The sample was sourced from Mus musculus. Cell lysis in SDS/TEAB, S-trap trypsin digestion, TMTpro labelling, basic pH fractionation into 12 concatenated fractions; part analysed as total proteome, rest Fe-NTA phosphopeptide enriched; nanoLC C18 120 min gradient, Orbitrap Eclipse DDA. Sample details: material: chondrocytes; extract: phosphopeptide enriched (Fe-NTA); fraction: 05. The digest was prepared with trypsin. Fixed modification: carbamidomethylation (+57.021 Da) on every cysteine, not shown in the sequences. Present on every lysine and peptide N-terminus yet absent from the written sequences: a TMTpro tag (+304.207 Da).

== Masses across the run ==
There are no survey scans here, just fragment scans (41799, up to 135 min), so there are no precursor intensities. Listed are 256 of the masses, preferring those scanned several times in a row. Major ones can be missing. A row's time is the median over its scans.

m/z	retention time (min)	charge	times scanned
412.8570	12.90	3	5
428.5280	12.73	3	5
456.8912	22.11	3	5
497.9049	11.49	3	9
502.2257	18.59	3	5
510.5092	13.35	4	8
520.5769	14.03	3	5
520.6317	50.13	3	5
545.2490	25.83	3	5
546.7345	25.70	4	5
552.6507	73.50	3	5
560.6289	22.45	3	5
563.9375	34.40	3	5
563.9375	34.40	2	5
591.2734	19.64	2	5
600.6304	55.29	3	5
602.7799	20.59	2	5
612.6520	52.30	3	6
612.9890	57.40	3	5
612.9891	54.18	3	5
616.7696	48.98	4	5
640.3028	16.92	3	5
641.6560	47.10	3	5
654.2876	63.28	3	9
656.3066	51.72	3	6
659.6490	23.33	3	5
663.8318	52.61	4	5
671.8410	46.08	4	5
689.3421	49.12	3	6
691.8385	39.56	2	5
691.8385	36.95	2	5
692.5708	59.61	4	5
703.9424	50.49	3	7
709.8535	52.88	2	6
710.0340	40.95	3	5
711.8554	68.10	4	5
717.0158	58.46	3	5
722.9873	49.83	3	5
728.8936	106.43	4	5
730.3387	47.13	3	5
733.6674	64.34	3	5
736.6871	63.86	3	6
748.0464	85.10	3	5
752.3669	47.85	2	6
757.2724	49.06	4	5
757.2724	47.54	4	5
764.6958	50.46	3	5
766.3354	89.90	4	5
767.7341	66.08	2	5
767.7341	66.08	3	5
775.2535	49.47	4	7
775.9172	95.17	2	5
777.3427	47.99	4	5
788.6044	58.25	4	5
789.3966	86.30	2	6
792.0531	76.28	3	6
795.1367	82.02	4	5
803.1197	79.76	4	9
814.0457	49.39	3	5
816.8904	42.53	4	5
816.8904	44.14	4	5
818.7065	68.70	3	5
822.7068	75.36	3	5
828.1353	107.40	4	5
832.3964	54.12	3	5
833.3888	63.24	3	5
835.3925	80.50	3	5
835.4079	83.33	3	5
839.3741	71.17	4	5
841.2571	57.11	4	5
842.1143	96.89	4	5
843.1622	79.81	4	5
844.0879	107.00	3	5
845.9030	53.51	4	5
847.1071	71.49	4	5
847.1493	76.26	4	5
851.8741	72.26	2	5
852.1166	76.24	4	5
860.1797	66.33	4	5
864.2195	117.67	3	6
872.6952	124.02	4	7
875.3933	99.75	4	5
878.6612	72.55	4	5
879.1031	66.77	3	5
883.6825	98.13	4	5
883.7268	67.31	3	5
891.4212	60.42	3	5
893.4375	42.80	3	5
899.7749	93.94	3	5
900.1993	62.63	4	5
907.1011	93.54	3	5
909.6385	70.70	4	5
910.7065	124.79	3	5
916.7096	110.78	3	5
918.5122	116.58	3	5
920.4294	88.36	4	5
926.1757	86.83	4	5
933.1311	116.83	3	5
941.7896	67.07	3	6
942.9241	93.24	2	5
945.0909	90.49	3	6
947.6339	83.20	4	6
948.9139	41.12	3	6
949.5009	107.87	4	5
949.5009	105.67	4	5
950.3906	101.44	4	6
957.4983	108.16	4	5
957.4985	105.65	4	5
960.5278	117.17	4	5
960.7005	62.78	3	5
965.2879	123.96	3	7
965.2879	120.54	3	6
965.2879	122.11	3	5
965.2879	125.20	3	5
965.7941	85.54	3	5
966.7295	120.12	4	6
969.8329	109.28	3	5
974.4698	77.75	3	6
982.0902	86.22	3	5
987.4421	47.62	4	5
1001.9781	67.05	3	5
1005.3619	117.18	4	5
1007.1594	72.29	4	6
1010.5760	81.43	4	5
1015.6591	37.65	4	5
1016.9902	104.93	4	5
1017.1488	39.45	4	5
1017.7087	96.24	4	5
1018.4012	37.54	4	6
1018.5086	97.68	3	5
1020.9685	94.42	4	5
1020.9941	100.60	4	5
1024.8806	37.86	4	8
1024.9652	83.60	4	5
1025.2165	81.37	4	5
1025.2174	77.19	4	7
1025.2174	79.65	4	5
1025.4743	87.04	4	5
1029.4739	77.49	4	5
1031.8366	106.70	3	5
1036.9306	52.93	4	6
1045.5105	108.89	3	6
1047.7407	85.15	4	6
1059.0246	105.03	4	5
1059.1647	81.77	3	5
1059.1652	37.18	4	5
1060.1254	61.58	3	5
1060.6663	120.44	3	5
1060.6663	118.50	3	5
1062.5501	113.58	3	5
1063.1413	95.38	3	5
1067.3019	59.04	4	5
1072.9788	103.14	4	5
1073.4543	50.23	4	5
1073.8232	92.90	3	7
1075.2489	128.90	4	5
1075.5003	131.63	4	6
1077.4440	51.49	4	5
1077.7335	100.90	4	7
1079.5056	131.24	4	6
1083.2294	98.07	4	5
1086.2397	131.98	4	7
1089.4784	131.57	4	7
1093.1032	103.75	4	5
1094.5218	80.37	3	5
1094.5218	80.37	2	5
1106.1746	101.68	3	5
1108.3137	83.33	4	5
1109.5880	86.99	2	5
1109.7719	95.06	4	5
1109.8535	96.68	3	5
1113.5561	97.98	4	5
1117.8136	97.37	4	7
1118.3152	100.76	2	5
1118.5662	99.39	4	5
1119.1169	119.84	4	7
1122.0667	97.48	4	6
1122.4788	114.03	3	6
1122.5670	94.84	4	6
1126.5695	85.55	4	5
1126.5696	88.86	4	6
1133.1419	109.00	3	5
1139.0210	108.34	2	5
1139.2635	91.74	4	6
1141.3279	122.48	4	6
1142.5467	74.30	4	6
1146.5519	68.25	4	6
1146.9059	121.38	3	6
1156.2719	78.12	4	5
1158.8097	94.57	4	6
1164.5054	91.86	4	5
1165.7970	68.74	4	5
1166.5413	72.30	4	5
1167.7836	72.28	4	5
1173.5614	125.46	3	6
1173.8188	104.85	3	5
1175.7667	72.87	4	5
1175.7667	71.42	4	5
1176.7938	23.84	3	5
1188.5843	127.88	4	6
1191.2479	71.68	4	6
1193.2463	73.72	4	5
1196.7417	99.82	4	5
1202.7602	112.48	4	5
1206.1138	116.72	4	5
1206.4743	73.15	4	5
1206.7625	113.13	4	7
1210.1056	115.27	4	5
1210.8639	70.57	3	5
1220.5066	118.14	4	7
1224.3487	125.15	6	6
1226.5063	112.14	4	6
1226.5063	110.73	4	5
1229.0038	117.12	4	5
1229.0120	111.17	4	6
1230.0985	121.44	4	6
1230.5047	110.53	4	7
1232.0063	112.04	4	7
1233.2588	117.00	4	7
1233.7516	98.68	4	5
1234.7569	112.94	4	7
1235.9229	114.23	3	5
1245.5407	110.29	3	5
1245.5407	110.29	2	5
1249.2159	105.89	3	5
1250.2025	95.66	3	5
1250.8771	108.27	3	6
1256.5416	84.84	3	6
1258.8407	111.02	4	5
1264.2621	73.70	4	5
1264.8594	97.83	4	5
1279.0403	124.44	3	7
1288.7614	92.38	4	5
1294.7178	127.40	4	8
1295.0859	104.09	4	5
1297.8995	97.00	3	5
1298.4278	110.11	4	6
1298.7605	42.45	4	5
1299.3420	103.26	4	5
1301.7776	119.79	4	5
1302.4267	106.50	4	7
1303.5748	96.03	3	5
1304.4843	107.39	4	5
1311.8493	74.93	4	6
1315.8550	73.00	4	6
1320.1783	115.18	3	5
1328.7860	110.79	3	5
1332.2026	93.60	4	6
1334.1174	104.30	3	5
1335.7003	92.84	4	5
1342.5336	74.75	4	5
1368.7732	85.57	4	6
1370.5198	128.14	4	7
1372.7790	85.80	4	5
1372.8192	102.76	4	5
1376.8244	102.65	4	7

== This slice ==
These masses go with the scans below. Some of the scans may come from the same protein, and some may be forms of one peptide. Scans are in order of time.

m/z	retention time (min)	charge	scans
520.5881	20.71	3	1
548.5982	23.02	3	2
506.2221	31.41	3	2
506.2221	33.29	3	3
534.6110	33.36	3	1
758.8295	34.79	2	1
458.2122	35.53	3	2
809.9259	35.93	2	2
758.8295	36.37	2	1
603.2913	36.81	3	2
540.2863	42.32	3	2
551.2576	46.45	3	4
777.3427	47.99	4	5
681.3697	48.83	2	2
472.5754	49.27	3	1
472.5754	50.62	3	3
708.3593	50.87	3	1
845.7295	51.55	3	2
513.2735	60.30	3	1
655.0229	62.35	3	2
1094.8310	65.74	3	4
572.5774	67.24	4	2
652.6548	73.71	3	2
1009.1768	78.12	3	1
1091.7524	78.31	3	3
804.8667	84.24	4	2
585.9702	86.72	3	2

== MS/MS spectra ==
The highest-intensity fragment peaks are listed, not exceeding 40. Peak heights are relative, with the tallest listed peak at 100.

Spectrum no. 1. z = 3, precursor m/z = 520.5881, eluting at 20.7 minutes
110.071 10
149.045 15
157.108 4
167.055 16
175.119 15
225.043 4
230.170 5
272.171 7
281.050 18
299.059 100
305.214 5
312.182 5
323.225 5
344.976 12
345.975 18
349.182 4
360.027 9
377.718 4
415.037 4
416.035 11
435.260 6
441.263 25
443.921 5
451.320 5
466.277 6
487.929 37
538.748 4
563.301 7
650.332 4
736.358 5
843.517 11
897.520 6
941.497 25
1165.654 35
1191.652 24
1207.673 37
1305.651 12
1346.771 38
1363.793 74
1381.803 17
Fragment matches: y1+ at 175.119; y3+ at 349.182; y7+ at 736.358; b2+ at 563.301; b3+ at 650.332; y1-H2O+ at 157.108; tag ion at 305.214
ID: EESSSSSNVSSR
Estimated probability: 0.90
Alternatives: none found

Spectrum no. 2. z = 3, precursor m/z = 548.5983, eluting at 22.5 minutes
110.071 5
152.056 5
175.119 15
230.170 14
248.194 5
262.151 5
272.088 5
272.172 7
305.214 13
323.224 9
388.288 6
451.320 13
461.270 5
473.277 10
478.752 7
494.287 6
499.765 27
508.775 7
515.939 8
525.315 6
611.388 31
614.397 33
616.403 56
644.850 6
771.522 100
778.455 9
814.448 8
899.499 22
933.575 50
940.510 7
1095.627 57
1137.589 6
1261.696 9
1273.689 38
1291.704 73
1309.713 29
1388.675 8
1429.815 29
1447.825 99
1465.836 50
Fragment matches: y1+ at 175.119; y2+ at 262.151; y5++ at 499.765; y6-H3PO4++ at 494.287; b2-H3PO4+ at 461.270; precursor-H3PO4+++ at 515.939; immonium H at 110.071; tag ion at 305.214
ID: SS(ph)SKS(ph)HSR
Estimated probability: 0.30
Alternatives: S(ph)SSKS(ph)HSR (confidence 0.25); SS(ph)S(ph)KSHSR (confidence 0.15); S(ph)SS(ph)KSHSR (confidence 0.10); another sequence or form (confidence 0.20)
The fragments leave the site open.

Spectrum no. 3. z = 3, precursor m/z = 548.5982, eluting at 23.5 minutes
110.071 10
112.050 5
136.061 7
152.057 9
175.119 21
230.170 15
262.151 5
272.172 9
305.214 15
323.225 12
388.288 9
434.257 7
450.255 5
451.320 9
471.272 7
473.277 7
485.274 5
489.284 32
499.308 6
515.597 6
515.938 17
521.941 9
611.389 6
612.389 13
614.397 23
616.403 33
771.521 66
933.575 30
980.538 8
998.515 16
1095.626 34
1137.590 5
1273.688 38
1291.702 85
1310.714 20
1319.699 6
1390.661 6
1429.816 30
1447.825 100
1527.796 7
Fragment matches: y1+ at 175.119; y2+ at 262.151; precursor-H3PO4+++ at 515.938; immonium H at 110.071; tag ion at 305.214
ID: S(ph)S(ph)SKSHSR
Estimated probability: 0.25
Alternatives: S(ph)SSKS(ph)HSR (confidence 0.20); S(ph)SS(ph)KSHSR (confidence 0.15); SS(ph)S(ph)KSHSR (confidence 0.10); another sequence or form (confidence 0.30)
The fragments leave the site open.

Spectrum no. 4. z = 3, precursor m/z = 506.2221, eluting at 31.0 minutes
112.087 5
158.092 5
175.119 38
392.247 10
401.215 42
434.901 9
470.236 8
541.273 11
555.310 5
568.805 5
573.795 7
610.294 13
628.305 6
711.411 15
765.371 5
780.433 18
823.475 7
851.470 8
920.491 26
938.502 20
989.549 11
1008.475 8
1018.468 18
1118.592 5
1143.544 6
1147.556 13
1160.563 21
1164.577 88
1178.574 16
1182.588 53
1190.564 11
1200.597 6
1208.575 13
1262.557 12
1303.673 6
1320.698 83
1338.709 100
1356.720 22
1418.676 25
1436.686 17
Fragment matches: y1+ at 175.119; y3+ at 401.215; b1+ at 392.247; b2+ at 555.310; b3+ at 711.411; y1-NH3+ at 158.092; y4-H3PO4+ at 470.236; y5-H3PO4+ at 541.273; b4-H3PO4+ at 780.433; b5-H3PO4+ at 851.470; b6-H3PO4+ at 1018.468; immonium R-NH3 at 112.087
ID: SYRS(ph)AS(ph)PER
Estimated probability: 0.99
Alternatives: none found

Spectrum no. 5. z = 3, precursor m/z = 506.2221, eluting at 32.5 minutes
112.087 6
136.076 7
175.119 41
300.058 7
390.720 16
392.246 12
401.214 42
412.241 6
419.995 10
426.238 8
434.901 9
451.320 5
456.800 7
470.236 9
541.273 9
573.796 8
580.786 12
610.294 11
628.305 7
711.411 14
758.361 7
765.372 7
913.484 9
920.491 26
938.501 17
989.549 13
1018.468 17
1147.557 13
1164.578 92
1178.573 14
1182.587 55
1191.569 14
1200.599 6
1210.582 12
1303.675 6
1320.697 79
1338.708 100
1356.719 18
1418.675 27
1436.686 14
Same precursor as scan 4, but 2 min later. Shared peaks include scan 4's b1+, b3+, y1+ and y3+.
Fragment matches: y1+ at 175.119; y3+ at 401.214; b1+ at 392.246; b3+ at 711.411; y4-H3PO4+ at 470.236; y5-H3PO4+ at 541.273; b4-H3PO4++ at 390.720; b5-H3PO4++ at 426.238; b6-H3PO4+ at 1018.468; immonium R-NH3 at 112.087; immonium Y at 136.076
ID: SYRS(ph)AS(ph)PER
Estimated probability: 0.95
Alternatives: none found

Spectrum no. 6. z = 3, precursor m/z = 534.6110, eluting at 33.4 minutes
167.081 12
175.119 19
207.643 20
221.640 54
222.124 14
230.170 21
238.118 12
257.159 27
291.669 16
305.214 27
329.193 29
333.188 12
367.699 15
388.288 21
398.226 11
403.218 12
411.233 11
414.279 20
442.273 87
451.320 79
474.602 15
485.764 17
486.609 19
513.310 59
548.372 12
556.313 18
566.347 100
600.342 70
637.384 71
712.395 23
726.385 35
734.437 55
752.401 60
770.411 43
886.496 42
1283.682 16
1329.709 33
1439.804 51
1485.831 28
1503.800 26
Fragment matches: y1+ at 451.320; y2+ at 566.347; y3+ at 637.384; y4+ at 734.437; y5++ at 411.233; b1+ at 442.273; b1++ at 221.640; b2+ at 513.310; b2++ at 257.159; b3-H3PO4++ at 291.669; b5-H3PO4+ at 770.411; a1+ at 414.279; tag ion at 305.214
ID: HAS(ph)TSPADK
Estimated probability: 0.40
Alternatives: HASTS(ph)PADK (confidence 0.40); HAST(ph)SPADK (confidence 0.20)
The fragments leave the site open.

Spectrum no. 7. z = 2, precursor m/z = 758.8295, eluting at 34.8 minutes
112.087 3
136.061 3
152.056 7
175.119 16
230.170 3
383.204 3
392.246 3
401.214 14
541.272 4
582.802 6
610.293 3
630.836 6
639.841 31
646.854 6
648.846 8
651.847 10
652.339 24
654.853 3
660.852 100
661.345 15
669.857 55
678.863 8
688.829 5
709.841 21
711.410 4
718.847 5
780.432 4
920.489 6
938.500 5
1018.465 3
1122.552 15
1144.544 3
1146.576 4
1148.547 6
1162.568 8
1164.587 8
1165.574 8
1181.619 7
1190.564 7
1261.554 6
The same neutral mass as scan 4, at another charge, but 4 min later. Recurring here: that scan's b1+, b3+, y1+ and y3+.
Fragment matches: y1+ at 175.119; y3+ at 401.214; b1+ at 392.246; b3+ at 711.410; y3-H2O+ at 383.204; y5-H3PO4+ at 541.272; b4-H3PO4+ at 780.432; b6-H3PO4+ at 1018.465; precursor-H3PO4++ at 709.841; immonium R-NH3 at 112.087
ID: SYRS(ph)AS(ph)PER
Estimated probability: 0.99
Alternatives: none found

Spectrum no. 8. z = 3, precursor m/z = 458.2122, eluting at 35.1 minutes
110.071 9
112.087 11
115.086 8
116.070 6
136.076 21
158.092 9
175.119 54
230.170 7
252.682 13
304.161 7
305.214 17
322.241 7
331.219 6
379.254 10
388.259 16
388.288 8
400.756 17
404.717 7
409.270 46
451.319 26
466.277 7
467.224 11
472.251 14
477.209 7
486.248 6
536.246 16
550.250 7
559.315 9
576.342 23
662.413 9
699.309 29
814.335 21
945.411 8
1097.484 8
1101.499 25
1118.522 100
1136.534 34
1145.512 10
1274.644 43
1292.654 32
Fragment matches: y1+ at 175.119; y2+ at 304.161; y3+ at 467.224; b2+ at 576.342; y1-NH3+ at 158.092; y4-H3PO4+ at 536.246; y5-H3PO4+ at 699.309; y6-H3PO4+ at 814.335; b2-NH3+ at 559.315; b4-H3PO4++ at 404.717; b5-H3PO4++ at 486.248; immonium R-NH3 at 112.087; immonium Y at 136.076; tag ion at 305.214
ID: RDYS(ph)YER
Estimated probability: 0.99
Alternatives: none found

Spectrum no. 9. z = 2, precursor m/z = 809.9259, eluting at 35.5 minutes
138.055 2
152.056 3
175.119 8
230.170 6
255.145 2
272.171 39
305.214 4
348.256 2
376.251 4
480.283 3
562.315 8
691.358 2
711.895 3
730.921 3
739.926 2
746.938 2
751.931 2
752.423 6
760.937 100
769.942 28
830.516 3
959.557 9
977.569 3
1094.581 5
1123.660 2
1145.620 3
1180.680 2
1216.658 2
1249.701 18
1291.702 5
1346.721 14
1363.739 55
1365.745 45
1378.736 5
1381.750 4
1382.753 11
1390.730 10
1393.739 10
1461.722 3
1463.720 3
Fragment matches: y1+ at 175.119; y2+ at 272.171; b1+ at 376.251; b3+ at 562.315; b4+ at 691.358; b5+ at 1123.660; b6+ at 1180.680; y2-NH3+ at 255.145; y5-H3PO4+ at 830.516; y6-H3PO4+ at 959.557; y6-H3PO4++ at 480.283; y8-H3PO4+ at 1145.620; b7-H3PO4+ at 1249.701; a1+ at 348.256; precursor-H3PO4++ at 760.937; tag ion at 305.214
ID: AADEKGS(ph)PR
Estimated probability: 0.99
Alternatives: none found

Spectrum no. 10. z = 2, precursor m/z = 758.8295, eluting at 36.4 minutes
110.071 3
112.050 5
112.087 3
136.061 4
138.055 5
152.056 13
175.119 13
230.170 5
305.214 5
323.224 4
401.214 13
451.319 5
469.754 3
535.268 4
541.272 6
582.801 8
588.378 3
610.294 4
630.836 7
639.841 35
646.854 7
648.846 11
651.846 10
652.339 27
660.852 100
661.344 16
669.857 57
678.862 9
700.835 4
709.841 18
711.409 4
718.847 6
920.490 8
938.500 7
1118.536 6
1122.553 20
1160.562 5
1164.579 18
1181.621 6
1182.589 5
The same precursor as scan 7, but 2 min later. Shared peaks include scan 7's b3+, y1+ and y3+.
Fragment matches: y1+ at 175.119; y3+ at 401.214; b3+ at 711.409; y5-H3PO4+ at 541.272; precursor-H3PO4++ at 709.841; immonium R-NH3 at 112.087; tag ion at 305.214
ID: SYRS(ph)AS(ph)PER
Estimated probability: 0.80
Alternatives: S(ph)YRSAS(ph)PER (confidence 0.05); another sequence or form (confidence 0.15)
The fragments leave the site open.

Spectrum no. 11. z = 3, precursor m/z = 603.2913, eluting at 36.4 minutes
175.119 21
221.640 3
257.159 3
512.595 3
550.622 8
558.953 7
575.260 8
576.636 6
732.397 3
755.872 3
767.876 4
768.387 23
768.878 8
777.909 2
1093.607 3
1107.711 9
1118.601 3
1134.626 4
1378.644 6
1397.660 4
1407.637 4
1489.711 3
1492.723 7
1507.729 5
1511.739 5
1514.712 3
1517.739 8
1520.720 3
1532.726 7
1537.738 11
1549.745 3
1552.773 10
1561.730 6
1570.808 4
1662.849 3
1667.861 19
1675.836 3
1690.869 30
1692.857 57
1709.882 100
Fragment matches: y1+ at 175.119; y5+ at 575.260; b11-H3PO4++ at 768.387
ID: RSFSS(ph)QRPGMDR
Estimated probability: 0.25
Alternatives: RS(ph)FSSQRPGMDR (confidence 0.20); RSFS(ph)SQRPGMDR (confidence 0.15); another sequence or form (confidence 0.40)
The fragments leave the site open.

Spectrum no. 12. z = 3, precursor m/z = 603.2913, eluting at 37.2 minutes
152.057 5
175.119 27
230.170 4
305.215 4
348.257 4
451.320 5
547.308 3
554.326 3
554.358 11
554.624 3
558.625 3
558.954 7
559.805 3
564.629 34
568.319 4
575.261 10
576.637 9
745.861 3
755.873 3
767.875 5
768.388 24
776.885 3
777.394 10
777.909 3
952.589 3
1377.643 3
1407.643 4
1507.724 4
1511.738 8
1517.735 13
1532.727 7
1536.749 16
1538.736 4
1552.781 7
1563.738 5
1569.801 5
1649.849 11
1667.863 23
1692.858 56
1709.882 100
Fragment matches: y1+ at 175.119; y5+ at 575.261; b7-H3PO4++ at 568.319; b11-H3PO4++ at 768.388; tag ion at 305.215
ID: RS(ph)FSSQRPGMDR
Estimated probability: 0.20
Alternatives: RSFSS(ph)QRPGMDR (confidence 0.20); RSFS(ph)SQRPGMDR (confidence 0.15); another sequence or form (confidence 0.45)
The fragments leave the site open.

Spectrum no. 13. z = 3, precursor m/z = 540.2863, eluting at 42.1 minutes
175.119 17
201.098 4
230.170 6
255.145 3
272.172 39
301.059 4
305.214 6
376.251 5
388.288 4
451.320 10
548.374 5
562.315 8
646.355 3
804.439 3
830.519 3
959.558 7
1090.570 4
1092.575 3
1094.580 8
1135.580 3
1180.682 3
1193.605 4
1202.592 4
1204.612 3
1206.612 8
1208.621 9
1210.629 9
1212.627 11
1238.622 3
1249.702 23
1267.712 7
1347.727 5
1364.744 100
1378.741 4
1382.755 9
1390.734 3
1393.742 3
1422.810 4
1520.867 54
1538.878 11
Same neutral mass as scan 9, at another charge, but 7 min later. Recurring here: that scan's b1+, b3+, b6+, y1+ and y2+.
Fragment matches: y1+ at 175.119; y2+ at 272.172; b1+ at 376.251; b3+ at 562.315; b6+ at 1180.682; y2-NH3+ at 255.145; y5-H3PO4+ at 830.519; y6-H3PO4+ at 959.558; b7-H3PO4+ at 1249.702; tag ion at 305.214
ID: AADEKGS(ph)PR
Estimated probability: 0.99
Alternatives: none found

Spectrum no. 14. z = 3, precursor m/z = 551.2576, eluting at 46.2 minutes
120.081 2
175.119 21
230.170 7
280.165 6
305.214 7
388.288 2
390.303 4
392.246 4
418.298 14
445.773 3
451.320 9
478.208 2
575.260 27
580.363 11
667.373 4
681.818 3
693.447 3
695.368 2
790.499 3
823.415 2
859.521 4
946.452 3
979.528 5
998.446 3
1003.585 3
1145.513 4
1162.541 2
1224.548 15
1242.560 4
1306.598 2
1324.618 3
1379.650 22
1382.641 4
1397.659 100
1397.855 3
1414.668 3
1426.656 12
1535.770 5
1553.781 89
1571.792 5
Fragment matches: y1+ at 175.119; y4+ at 478.208; y5+ at 575.260; y8+ at 946.452; b1+ at 392.246; b9++ at 681.818; y10-H3PO4+ at 1162.541; b4-H3PO4+ at 695.368; b6-H3PO4+ at 979.528; immonium F at 120.081; tag ion at 305.214
ID: SFS(ph)SQRPGMDR
Estimated probability: 0.85
Alternatives: SFSS(ph)QRPGMDR (confidence 0.10)
The fragments leave the site open.

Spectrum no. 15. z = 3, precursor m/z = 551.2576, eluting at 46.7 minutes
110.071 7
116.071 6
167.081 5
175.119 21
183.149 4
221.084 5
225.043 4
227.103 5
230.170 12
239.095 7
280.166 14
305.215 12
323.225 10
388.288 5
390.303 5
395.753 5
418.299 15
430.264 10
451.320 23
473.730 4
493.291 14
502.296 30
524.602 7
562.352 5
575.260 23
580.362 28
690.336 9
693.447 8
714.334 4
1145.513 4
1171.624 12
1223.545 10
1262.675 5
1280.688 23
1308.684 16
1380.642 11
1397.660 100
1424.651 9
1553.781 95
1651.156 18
Fragment matches: y1+ at 175.119; y5+ at 575.260; y8++ at 473.730; y6-NH3+ at 714.334; b10-H3PO4++ at 690.336; tag ion at 305.215
ID: S(ph)FSSQRPGMDR
Estimated probability: 0.50
Alternatives: SFS(ph)SQRPGMDR (confidence 0.30); SFSS(ph)QRPGMDR (confidence 0.05)
The fragments leave the site open.

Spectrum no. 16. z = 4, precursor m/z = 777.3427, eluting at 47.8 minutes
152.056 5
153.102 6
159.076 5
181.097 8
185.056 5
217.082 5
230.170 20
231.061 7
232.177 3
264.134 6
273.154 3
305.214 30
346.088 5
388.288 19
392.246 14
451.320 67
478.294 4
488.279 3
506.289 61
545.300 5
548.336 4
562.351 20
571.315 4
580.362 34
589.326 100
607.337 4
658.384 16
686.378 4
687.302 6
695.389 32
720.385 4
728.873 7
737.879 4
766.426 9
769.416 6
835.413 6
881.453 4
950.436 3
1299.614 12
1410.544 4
Fragment matches: y1+ at 451.320; y2+ at 580.362; y3+ at 695.389; y4+ at 766.426; y5+ at 881.453; b1+ at 392.246; b2+ at 506.289; b3+ at 687.302; y2-H2O+ at 562.351; b2-H2O+ at 488.279; b3-H3PO4+ at 589.326; b4-H3PO4+ at 686.378; a2+ at 478.294; int DD at 231.061; int DDD at 346.088; int DK at 548.336; int GDKD at 720.385; tag ion at 305.214
ID: SNT(ph)PM(ox)GDKDDDDDDDADEK
Estimated probability: 0.99
Alternatives: none found

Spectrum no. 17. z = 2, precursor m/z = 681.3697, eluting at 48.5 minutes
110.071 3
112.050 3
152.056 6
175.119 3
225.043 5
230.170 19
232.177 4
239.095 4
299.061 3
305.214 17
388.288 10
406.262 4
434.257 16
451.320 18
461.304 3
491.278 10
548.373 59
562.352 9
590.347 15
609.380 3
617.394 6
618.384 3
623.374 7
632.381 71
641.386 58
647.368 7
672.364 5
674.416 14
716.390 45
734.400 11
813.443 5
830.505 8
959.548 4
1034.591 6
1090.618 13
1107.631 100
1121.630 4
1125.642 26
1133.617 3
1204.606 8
Fragment matches: y1+ at 451.320; y2+ at 548.373; b1+ at 434.257; b2+ at 491.278; b3+ at 590.347; b4+ at 647.368; y3-H3PO4+ at 617.394; y4-H3PO4+ at 674.416; y6-H3PO4+ at 830.505; b5-H3PO4+ at 716.390; b6-H3PO4+ at 813.443; a1+ at 406.262; a3+ at 562.352; precursor-H3PO4++ at 632.381; precursor-H2O++ at 672.364; tag ion at 305.214
ID: EGVGS(ph)PK
Estimated probability: 0.99
Alternatives: none found

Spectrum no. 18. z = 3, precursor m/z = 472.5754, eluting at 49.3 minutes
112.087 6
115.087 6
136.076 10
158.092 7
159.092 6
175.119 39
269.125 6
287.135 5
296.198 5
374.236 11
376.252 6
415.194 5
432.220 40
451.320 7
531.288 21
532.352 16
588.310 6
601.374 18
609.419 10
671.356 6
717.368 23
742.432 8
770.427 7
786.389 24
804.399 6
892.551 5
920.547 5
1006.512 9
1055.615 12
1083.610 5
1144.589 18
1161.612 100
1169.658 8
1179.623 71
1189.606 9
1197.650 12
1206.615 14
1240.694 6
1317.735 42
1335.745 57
Fragment matches: y1+ at 175.119; y4+ at 432.220; y5+ at 531.288; y6+ at 717.368; b1+ at 376.252; b2+ at 532.352; y1-NH3+ at 158.092; y2-NH3+ at 287.135; y4-NH3+ at 415.194; y7-H3PO4+ at 786.389; b3-H3PO4+ at 601.374; a3+ at 671.356; immonium R-NH3 at 112.087; immonium W at 159.092
ID: ARS(ph)WVGAER
Estimated probability: 0.99
Alternatives: none found

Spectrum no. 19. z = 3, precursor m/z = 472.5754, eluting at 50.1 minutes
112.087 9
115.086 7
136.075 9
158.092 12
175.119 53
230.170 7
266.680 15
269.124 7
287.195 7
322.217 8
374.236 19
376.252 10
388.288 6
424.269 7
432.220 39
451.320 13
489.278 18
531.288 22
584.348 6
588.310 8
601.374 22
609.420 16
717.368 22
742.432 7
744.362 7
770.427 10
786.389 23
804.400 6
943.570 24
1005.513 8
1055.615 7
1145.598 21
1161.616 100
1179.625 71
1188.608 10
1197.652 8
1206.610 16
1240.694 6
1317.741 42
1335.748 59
The same precursor as scan 18. Recurring here: scan 18's b1+, y1+, y4+, y5+ and y6+.
Fragment matches: y1+ at 175.119; y4+ at 432.220; y5+ at 531.288; y6+ at 717.368; b1+ at 376.252; b2++ at 266.680; y1-NH3+ at 158.092; y7-H3PO4+ at 786.389; b3-H3PO4+ at 601.374; immonium R-NH3 at 112.087
ID: ARS(ph)WVGAER
Estimated probability: 0.99
Alternatives: none found

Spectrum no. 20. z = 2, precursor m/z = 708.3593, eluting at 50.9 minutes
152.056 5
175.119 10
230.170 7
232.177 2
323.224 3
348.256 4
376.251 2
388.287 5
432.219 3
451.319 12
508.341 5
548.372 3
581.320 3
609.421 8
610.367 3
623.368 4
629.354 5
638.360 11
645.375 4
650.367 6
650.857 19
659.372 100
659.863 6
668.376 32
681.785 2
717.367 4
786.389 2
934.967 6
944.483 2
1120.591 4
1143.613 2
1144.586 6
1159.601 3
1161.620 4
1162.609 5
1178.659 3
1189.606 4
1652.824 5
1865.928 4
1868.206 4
Same neutral mass as scan 18, at another charge, but 2 min later. Recurring here: scan 18's b1+, y1+, y4+ and y6+.
Fragment matches: y1+ at 175.119; y4+ at 432.219; y6+ at 717.367; b1+ at 376.251; y7-H3PO4+ at 786.389; b8-H3PO4+ at 1143.613; a1+ at 348.256; precursor-H3PO4++ at 659.372
ID: ARS(ph)WVGAER
Estimated probability: 0.70
Alternatives: ARS(ph)VWEQR (confidence 0.30)
More than one sequence is compatible with the scan.

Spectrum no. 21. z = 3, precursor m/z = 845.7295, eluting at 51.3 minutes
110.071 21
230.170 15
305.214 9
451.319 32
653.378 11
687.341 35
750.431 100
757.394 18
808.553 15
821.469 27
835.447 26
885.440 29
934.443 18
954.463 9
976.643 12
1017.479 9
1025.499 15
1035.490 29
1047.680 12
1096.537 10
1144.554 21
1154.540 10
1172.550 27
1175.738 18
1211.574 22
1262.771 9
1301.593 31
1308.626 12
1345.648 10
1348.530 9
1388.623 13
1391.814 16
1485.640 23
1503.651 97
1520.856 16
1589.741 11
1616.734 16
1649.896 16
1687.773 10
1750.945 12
Fragment matches: y1+ at 451.319; y3+ at 653.378; y4+ at 750.431; y5+ at 821.469; b7-H3PO4+ at 934.443; b8-H3PO4+ at 1035.490; b9-H3PO4+ at 1172.550; b10-H3PO4+ at 1301.593; b11-H3PO4+ at 1388.623; b12-H3PO4+ at 1503.651; b13-H3PO4+ at 1616.734; b14-H3PO4+ at 1687.773; immonium H at 110.071; tag ion at 305.214
ID: GS(ph)ETGSETHESDLAPSDK
Estimated probability: 0.35
Alternatives: GSET(ph)GSETHESDLAPSDK (confidence 0.30); GSETGS(ph)ETHESDLAPSDK (confidence 0.25)
The fragments leave the site open.

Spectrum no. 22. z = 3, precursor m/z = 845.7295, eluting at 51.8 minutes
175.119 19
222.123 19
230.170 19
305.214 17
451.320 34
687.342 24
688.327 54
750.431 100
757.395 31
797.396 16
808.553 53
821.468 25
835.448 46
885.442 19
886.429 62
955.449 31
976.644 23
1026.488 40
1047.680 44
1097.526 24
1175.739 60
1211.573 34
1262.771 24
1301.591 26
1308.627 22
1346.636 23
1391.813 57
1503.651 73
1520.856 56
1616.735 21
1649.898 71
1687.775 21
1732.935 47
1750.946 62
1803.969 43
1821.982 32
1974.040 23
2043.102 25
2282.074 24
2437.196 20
Fragment matches: y1+ at 451.320; y4+ at 750.431; y5+ at 821.468; b10-H3PO4+ at 1301.591; b12-H3PO4+ at 1503.651; b13-H3PO4+ at 1616.735; b14-H3PO4+ at 1687.775; tag ion at 305.214
ID: GSET(ph)GSETHESDLAPSDK
Estimated probability: 0.45
Alternatives: GS(ph)ETGSETHESDLAPSDK (confidence 0.35); GSETGS(ph)ETHESDLAPSDK (confidence 0.10)
The fragments leave the site open.

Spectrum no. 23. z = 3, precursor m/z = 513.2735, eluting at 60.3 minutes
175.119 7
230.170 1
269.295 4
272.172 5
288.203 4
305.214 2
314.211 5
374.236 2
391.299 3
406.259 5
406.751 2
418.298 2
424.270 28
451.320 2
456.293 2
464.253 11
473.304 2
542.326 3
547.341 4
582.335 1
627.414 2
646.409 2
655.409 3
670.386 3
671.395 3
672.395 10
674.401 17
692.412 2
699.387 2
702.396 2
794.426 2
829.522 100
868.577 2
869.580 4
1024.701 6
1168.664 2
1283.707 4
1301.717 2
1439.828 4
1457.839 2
Fragment matches: y1+ at 175.119; y2+ at 272.172; b1+ at 418.298; b2+ at 547.341; b3+ at 646.409; y7-H3PO4+ at 794.426; b8-H3PO4+ at 1168.664; tag ion at 305.214
ID: LEVPAERS(ph)PR
Estimated probability: 0.90
Alternatives: none found

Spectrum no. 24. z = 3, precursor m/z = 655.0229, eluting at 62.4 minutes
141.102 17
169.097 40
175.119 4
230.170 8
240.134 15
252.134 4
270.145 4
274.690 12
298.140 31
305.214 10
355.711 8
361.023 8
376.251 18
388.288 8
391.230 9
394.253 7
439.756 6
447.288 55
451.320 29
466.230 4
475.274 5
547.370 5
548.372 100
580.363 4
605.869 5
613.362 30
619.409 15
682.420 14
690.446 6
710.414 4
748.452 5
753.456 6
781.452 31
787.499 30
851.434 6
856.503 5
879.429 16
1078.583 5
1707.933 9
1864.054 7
Fragment matches: y1+ at 451.320; y2+ at 548.372; y2++ at 274.690; y3+ at 619.409; y4+ at 690.446; y5+ at 787.499; y5++ at 394.253; b1+ at 376.251; b2+ at 447.288; b6+ at 879.429; b4-H3PO4+ at 613.362; b5-H3PO4+ at 710.414; b6-H3PO4+ at 781.452; b9-H3PO4+ at 1078.583; a6+ at 851.434; int AP-CO at 141.102; int AP at 169.097; int APA at 240.134; int PAE at 298.140; int PAPAE at 466.230; tag ion at 305.214
ID: AAPS(ph)PAPAEPAAPK
Estimated probability: 0.99
Alternatives: none found

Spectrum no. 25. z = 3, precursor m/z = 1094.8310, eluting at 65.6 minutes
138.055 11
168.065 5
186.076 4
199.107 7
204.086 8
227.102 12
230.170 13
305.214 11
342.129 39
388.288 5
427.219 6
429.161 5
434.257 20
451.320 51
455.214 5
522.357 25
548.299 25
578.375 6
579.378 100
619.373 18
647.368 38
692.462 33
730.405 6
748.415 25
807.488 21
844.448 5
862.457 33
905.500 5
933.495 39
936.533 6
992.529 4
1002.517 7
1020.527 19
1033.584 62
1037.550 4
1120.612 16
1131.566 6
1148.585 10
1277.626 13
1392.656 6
Fragment matches: y1+ at 451.320; y2+ at 522.357; y3+ at 579.378; y4+ at 692.462; y5+ at 807.488; y6+ at 936.533; y7+ at 1033.584; y8+ at 1120.612; b1+ at 434.257; b2+ at 548.299; b3+ at 647.368; b4+ at 748.415; b5+ at 862.457; b6+ at 933.495; b7+ at 1020.527; b8+ at 1148.585; b9+ at 1277.626; b10+ at 1392.656; b4-H2O+ at 730.405; b5-H2O+ at 844.448; b7-H2O+ at 1002.517; b8-NH3+ at 1131.566; a3+ at 619.373; a6+ at 905.500; a7+ at 992.529; int PE-CO at 199.107; int PE at 227.102; int PED at 342.129; int SPED at 429.161; int PEDI at 455.214; tag ion at 305.214
ID: ENVTNASQEDS(ph)DTGNDTSPEDIGAK
Estimated probability: 0.45
Alternatives: ENVTNASQEDSDT(ph)GNDTSPEDIGAK (confidence 0.30); ENVTNASQEDSDTGNDT(ph)SPEDIGAK (confidence 0.15); ENVTNASQEDSDTGNDTS(ph)PEDIGAK (confidence 0.10)
The fragments leave the site open.

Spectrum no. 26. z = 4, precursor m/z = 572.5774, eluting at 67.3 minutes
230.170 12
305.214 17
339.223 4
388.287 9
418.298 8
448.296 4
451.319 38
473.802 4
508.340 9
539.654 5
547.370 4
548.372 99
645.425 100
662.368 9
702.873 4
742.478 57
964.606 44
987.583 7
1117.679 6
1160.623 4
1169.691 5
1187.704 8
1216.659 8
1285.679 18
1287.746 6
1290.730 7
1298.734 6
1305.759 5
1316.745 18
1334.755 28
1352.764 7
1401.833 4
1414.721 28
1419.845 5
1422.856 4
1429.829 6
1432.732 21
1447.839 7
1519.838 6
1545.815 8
Fragment matches: y1+ at 451.319; y2+ at 548.372; y3+ at 645.425; y4+ at 742.478; b3++ at 448.296; b6+ at 1216.659; b8+ at 1432.732; b9+ at 1545.815; b4-H3PO4+ at 964.606; b7-H2O+ at 1285.679; b8-H3PO4+ at 1334.755; b8-H2O+ at 1414.721; b9-H3PO4+ at 1447.839; tag ion at 305.214
ID: KGTS(ph)PGSELPPPK
Estimated probability: 0.90
Alternatives: none found

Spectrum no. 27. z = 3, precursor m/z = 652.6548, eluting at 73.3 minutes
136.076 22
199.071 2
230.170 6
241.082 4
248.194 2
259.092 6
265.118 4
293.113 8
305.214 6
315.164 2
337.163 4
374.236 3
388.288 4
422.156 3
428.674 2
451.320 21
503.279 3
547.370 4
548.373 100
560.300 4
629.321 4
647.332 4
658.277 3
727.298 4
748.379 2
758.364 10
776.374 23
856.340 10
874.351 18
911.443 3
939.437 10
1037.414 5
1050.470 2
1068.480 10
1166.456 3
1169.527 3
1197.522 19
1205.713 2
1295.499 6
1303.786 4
Fragment matches: y1+ at 451.320; y2+ at 548.373; b3+ at 658.277; b5+ at 874.351; b6+ at 1037.414; b7+ at 1166.456; b8+ at 1295.499; b2-H3PO4+ at 503.279; b3-H3PO4+ at 560.300; b4-H3PO4+ at 647.332; b4-H2O+ at 727.298; b5-H3PO4+ at 776.374; b5-H2O+ at 856.340; b6-H3PO4+ at 939.437; b7-H3PO4+ at 1068.480; b8-H3PO4+ at 1197.522; int EE-H2O at 241.082; int EE at 259.092; int EY-CO at 265.118; int EY at 293.113; int EYE at 422.156; immonium Y at 136.076; tag ion at 305.214
ID: S(ph)EGSEYEEIPK
Estimated probability: 0.70
Alternatives: S(ph)EGSEYEELPK (confidence 0.30)
Leucine and isoleucine cannot be told apart here.

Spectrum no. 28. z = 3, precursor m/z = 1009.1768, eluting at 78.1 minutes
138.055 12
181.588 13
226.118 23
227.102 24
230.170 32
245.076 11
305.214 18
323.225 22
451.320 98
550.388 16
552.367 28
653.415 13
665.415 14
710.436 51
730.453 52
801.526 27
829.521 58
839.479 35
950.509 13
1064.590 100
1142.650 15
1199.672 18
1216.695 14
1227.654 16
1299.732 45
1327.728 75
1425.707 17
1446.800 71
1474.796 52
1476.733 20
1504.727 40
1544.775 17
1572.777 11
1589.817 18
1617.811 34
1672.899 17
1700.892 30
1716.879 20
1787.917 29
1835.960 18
Fragment matches: y1+ at 451.320; y2+ at 552.367; y3+ at 653.415; y4+ at 710.436; y5+ at 839.479; y7+ at 1064.590; y8+ at 1227.654; b10+ at 1425.707; b11+ at 1572.777; y6-NH3+ at 950.509; b4-H3PO4+ at 730.453; b5-H3PO4+ at 829.521; b8-H3PO4+ at 1142.650; b9-H3PO4+ at 1199.672; b10-H3PO4+ at 1327.728; b11-H3PO4+ at 1474.796; b13-H3PO4+ at 1700.892; a11+ at 1544.775; int PQ at 226.118; int PE at 227.102; tag ion at 305.214
ID: RTVS(ph)VPSEGQFPEYPQEGTTK
Estimated probability: 0.65
Alternatives: RTVSVPS(ph)EGQFPEYPQEGTTK (confidence 0.20); RT(ph)VSVPSEGQFPEYPQEGTTK (confidence 0.10)
The fragments leave the site open.

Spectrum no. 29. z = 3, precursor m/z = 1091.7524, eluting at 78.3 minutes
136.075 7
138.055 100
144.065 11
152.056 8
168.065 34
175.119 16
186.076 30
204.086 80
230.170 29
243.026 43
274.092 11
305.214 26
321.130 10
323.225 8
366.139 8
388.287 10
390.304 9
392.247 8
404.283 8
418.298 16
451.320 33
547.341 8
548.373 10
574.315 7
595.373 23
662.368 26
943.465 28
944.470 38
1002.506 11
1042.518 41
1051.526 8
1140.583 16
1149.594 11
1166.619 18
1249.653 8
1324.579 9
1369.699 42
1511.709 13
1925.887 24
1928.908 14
Fragment matches: no assignments
ID: unidentified

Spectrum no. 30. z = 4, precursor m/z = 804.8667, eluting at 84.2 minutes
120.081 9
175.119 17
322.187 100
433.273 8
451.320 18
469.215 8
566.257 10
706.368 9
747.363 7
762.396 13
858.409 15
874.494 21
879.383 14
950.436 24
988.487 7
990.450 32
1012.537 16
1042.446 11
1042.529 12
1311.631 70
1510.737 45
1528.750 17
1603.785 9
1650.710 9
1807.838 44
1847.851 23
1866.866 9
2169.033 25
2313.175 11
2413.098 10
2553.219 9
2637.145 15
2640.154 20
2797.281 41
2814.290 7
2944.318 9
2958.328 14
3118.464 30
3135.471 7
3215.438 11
Fragment matches: y1+ at 175.119; y2+ at 322.187; y4+ at 566.257; y7+ at 879.383; y8+ at 1042.446; y10+ at 1311.631; b1+ at 433.273; b4+ at 706.368; b6+ at 950.436; y17-H3PO4+ at 2169.033; y19-H3PO4+ at 2413.098; b13-H3PO4+ at 1807.838; b19-H3PO4+ at 2553.219; b21-H3PO4+ at 2797.281; immonium F at 120.081
ID: QASDEDFRIS(ph)QEDLRYPTDEDFR
Estimated probability: 0.90
Alternatives: none found

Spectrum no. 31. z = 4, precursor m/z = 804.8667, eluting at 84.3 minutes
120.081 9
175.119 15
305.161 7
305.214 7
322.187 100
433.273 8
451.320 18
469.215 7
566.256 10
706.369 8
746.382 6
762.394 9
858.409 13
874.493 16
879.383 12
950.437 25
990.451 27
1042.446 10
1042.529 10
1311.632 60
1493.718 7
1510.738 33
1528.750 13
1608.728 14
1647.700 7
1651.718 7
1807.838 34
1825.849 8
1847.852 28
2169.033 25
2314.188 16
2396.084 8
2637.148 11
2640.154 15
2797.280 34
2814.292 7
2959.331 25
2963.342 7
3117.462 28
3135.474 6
Same precursor as scan 30 and at about the same time. Shared peaks include that scan's b4+, b6+, y1+, y2+, y4+, y7+, y8+ and y10+.
Fragment matches: y1+ at 175.119; y2+ at 322.187; y4+ at 566.256; y7+ at 879.383; y8+ at 1042.446; y10+ at 1311.632; b1+ at 433.273; b4+ at 706.369; b6+ at 950.437; y2-NH3+ at 305.161; y17-H3PO4+ at 2169.033; b13-H3PO4+ at 1807.838; b21-H3PO4+ at 2797.280; precursor++ at 1608.728; immonium F at 120.081; tag ion at 305.214
ID: QASDEDFRIS(ph)QEDLRYPTDEDFR
Estimated probability: 0.90
Alternatives: none found

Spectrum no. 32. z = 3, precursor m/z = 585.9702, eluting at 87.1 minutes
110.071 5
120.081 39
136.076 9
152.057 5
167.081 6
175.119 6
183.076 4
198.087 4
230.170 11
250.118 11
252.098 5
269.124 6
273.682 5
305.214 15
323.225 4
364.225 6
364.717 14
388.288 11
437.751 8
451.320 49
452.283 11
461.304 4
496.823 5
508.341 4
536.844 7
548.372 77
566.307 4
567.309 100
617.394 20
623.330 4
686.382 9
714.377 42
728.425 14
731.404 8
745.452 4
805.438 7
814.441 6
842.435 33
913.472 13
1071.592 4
Fragment matches: y1+ at 451.320; y2+ at 548.372; b1+ at 452.283; b2+ at 567.309; b3+ at 714.377; b4+ at 842.435; b5+ at 913.472; y3-H3PO4+ at 617.394; y4-H3PO4+ at 745.452; a3+ at 686.382; a4+ at 814.441; immonium F at 120.081; tag ion at 305.214
ID: FDFQAQS(ph)PK
Estimated probability: 0.99
Alternatives: none found

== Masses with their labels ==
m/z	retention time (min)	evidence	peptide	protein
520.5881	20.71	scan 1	EESSSSSNVSSR	Tcea1
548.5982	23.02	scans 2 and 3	SS(ph)SKS(ph)HSR (site uncertain)	Srek1
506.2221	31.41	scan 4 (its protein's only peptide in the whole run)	SYRS(ph)AS(ph)PER	Znf638 (rests on one peptide)
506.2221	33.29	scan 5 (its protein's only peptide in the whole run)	SYRS(ph)AS(ph)PER	Znf638 (rests on one peptide)
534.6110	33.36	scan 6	HAS(ph)TSPADK (site uncertain)	Ubr4
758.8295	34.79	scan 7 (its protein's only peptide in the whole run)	SYRS(ph)AS(ph)PER	Znf638 (rests on one peptide)
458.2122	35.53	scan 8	RDYS(ph)YER	Prrc2a
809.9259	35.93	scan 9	AADEKGS(ph)PR	Srek1
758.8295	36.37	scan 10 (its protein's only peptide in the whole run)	SYRS(ph)AS(ph)PER (site uncertain)	Znf638 (rests on one peptide)
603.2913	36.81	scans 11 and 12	RSFSS(ph)QRPGMDR (only a guess)	Prrc2a, if the peptide is right
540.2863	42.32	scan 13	AADEKGS(ph)PR	Srek1
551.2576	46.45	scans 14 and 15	SFS(ph)SQRPGMDR (site uncertain)	Prrc2a
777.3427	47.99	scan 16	SNT(ph)PM(ox)GDKDDDDDDDADEK	Ubr4
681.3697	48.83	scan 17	EGVGS(ph)PK	Ubr4
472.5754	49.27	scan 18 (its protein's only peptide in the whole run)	ARS(ph)WVGAER	Bles03 (rests on one peptide)
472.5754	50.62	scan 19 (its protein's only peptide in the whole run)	ARS(ph)WVGAER	Bles03 (rests on one peptide)
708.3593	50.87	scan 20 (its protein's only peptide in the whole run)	ARS(ph)WVGAER (uncertain)	Bles03, if the peptide is right (rests on one peptide)
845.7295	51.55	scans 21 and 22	GSET(ph)GSETHESDLAPSDK (site uncertain)	Prrc2a
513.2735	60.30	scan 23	LEVPAERS(ph)PR	Rasal2
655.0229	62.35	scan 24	AAPS(ph)PAPAEPAAPK	Bag3
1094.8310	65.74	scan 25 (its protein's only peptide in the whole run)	ENVTNASQEDS(ph)DTGNDTSPEDIGAK (site uncertain)	Zbtb11 (rests on one peptide)
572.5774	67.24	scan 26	KGTS(ph)PGSELPPPK	Prrc2a
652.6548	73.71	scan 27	S(ph)EGSEYEEIPK (I or L uncertain)	Prrc2a
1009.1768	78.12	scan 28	RTVS(ph)VPSEGQFPEYPQEGTTK (site uncertain)	Rasal2
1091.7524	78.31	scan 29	unassigned	-
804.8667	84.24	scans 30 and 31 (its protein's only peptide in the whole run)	QASDEDFRIS(ph)QEDLRYPTDEDFR	Rbm12b2 (rests on one peptide)
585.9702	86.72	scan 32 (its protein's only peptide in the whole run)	FDFQAQS(ph)PK	Sorbs3 (rests on one peptide)

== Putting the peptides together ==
- Scans 2, 9 and 13: 2 peptides of Splicing regulatory glutamine/lysine-rich protein 1 (Srek1, Q8BZX4). These scans cover residues 205-212 and 459-467 of its 494 residues. Scan 3 may belong here too.
- Scans 6, 16 and 17: 3 peptides of E3 ubiquitin-protein ligase UBR4 (Ubr4, A2AN08). These scans cover residues 453-459, 1757-1765 and 2719-2737 of its 5180 residues.
- Scans 8, 14, 15, 21, 22, 26 and 27: 5 peptides of Protein PRRC2A (Prrc2a, Q7TSC1). These scans cover residues 375-387, 1009-1015, 1087-1097, 1103-1120 and 1380-1390 of its 2158 residues. Scans 11 and 12 may belong here too.
- Scans 23 and 28: 2 peptides of RAS protein activator like 2 (Rasal2, E9PW37). These scans cover residues 130-160 of its 1286 residues.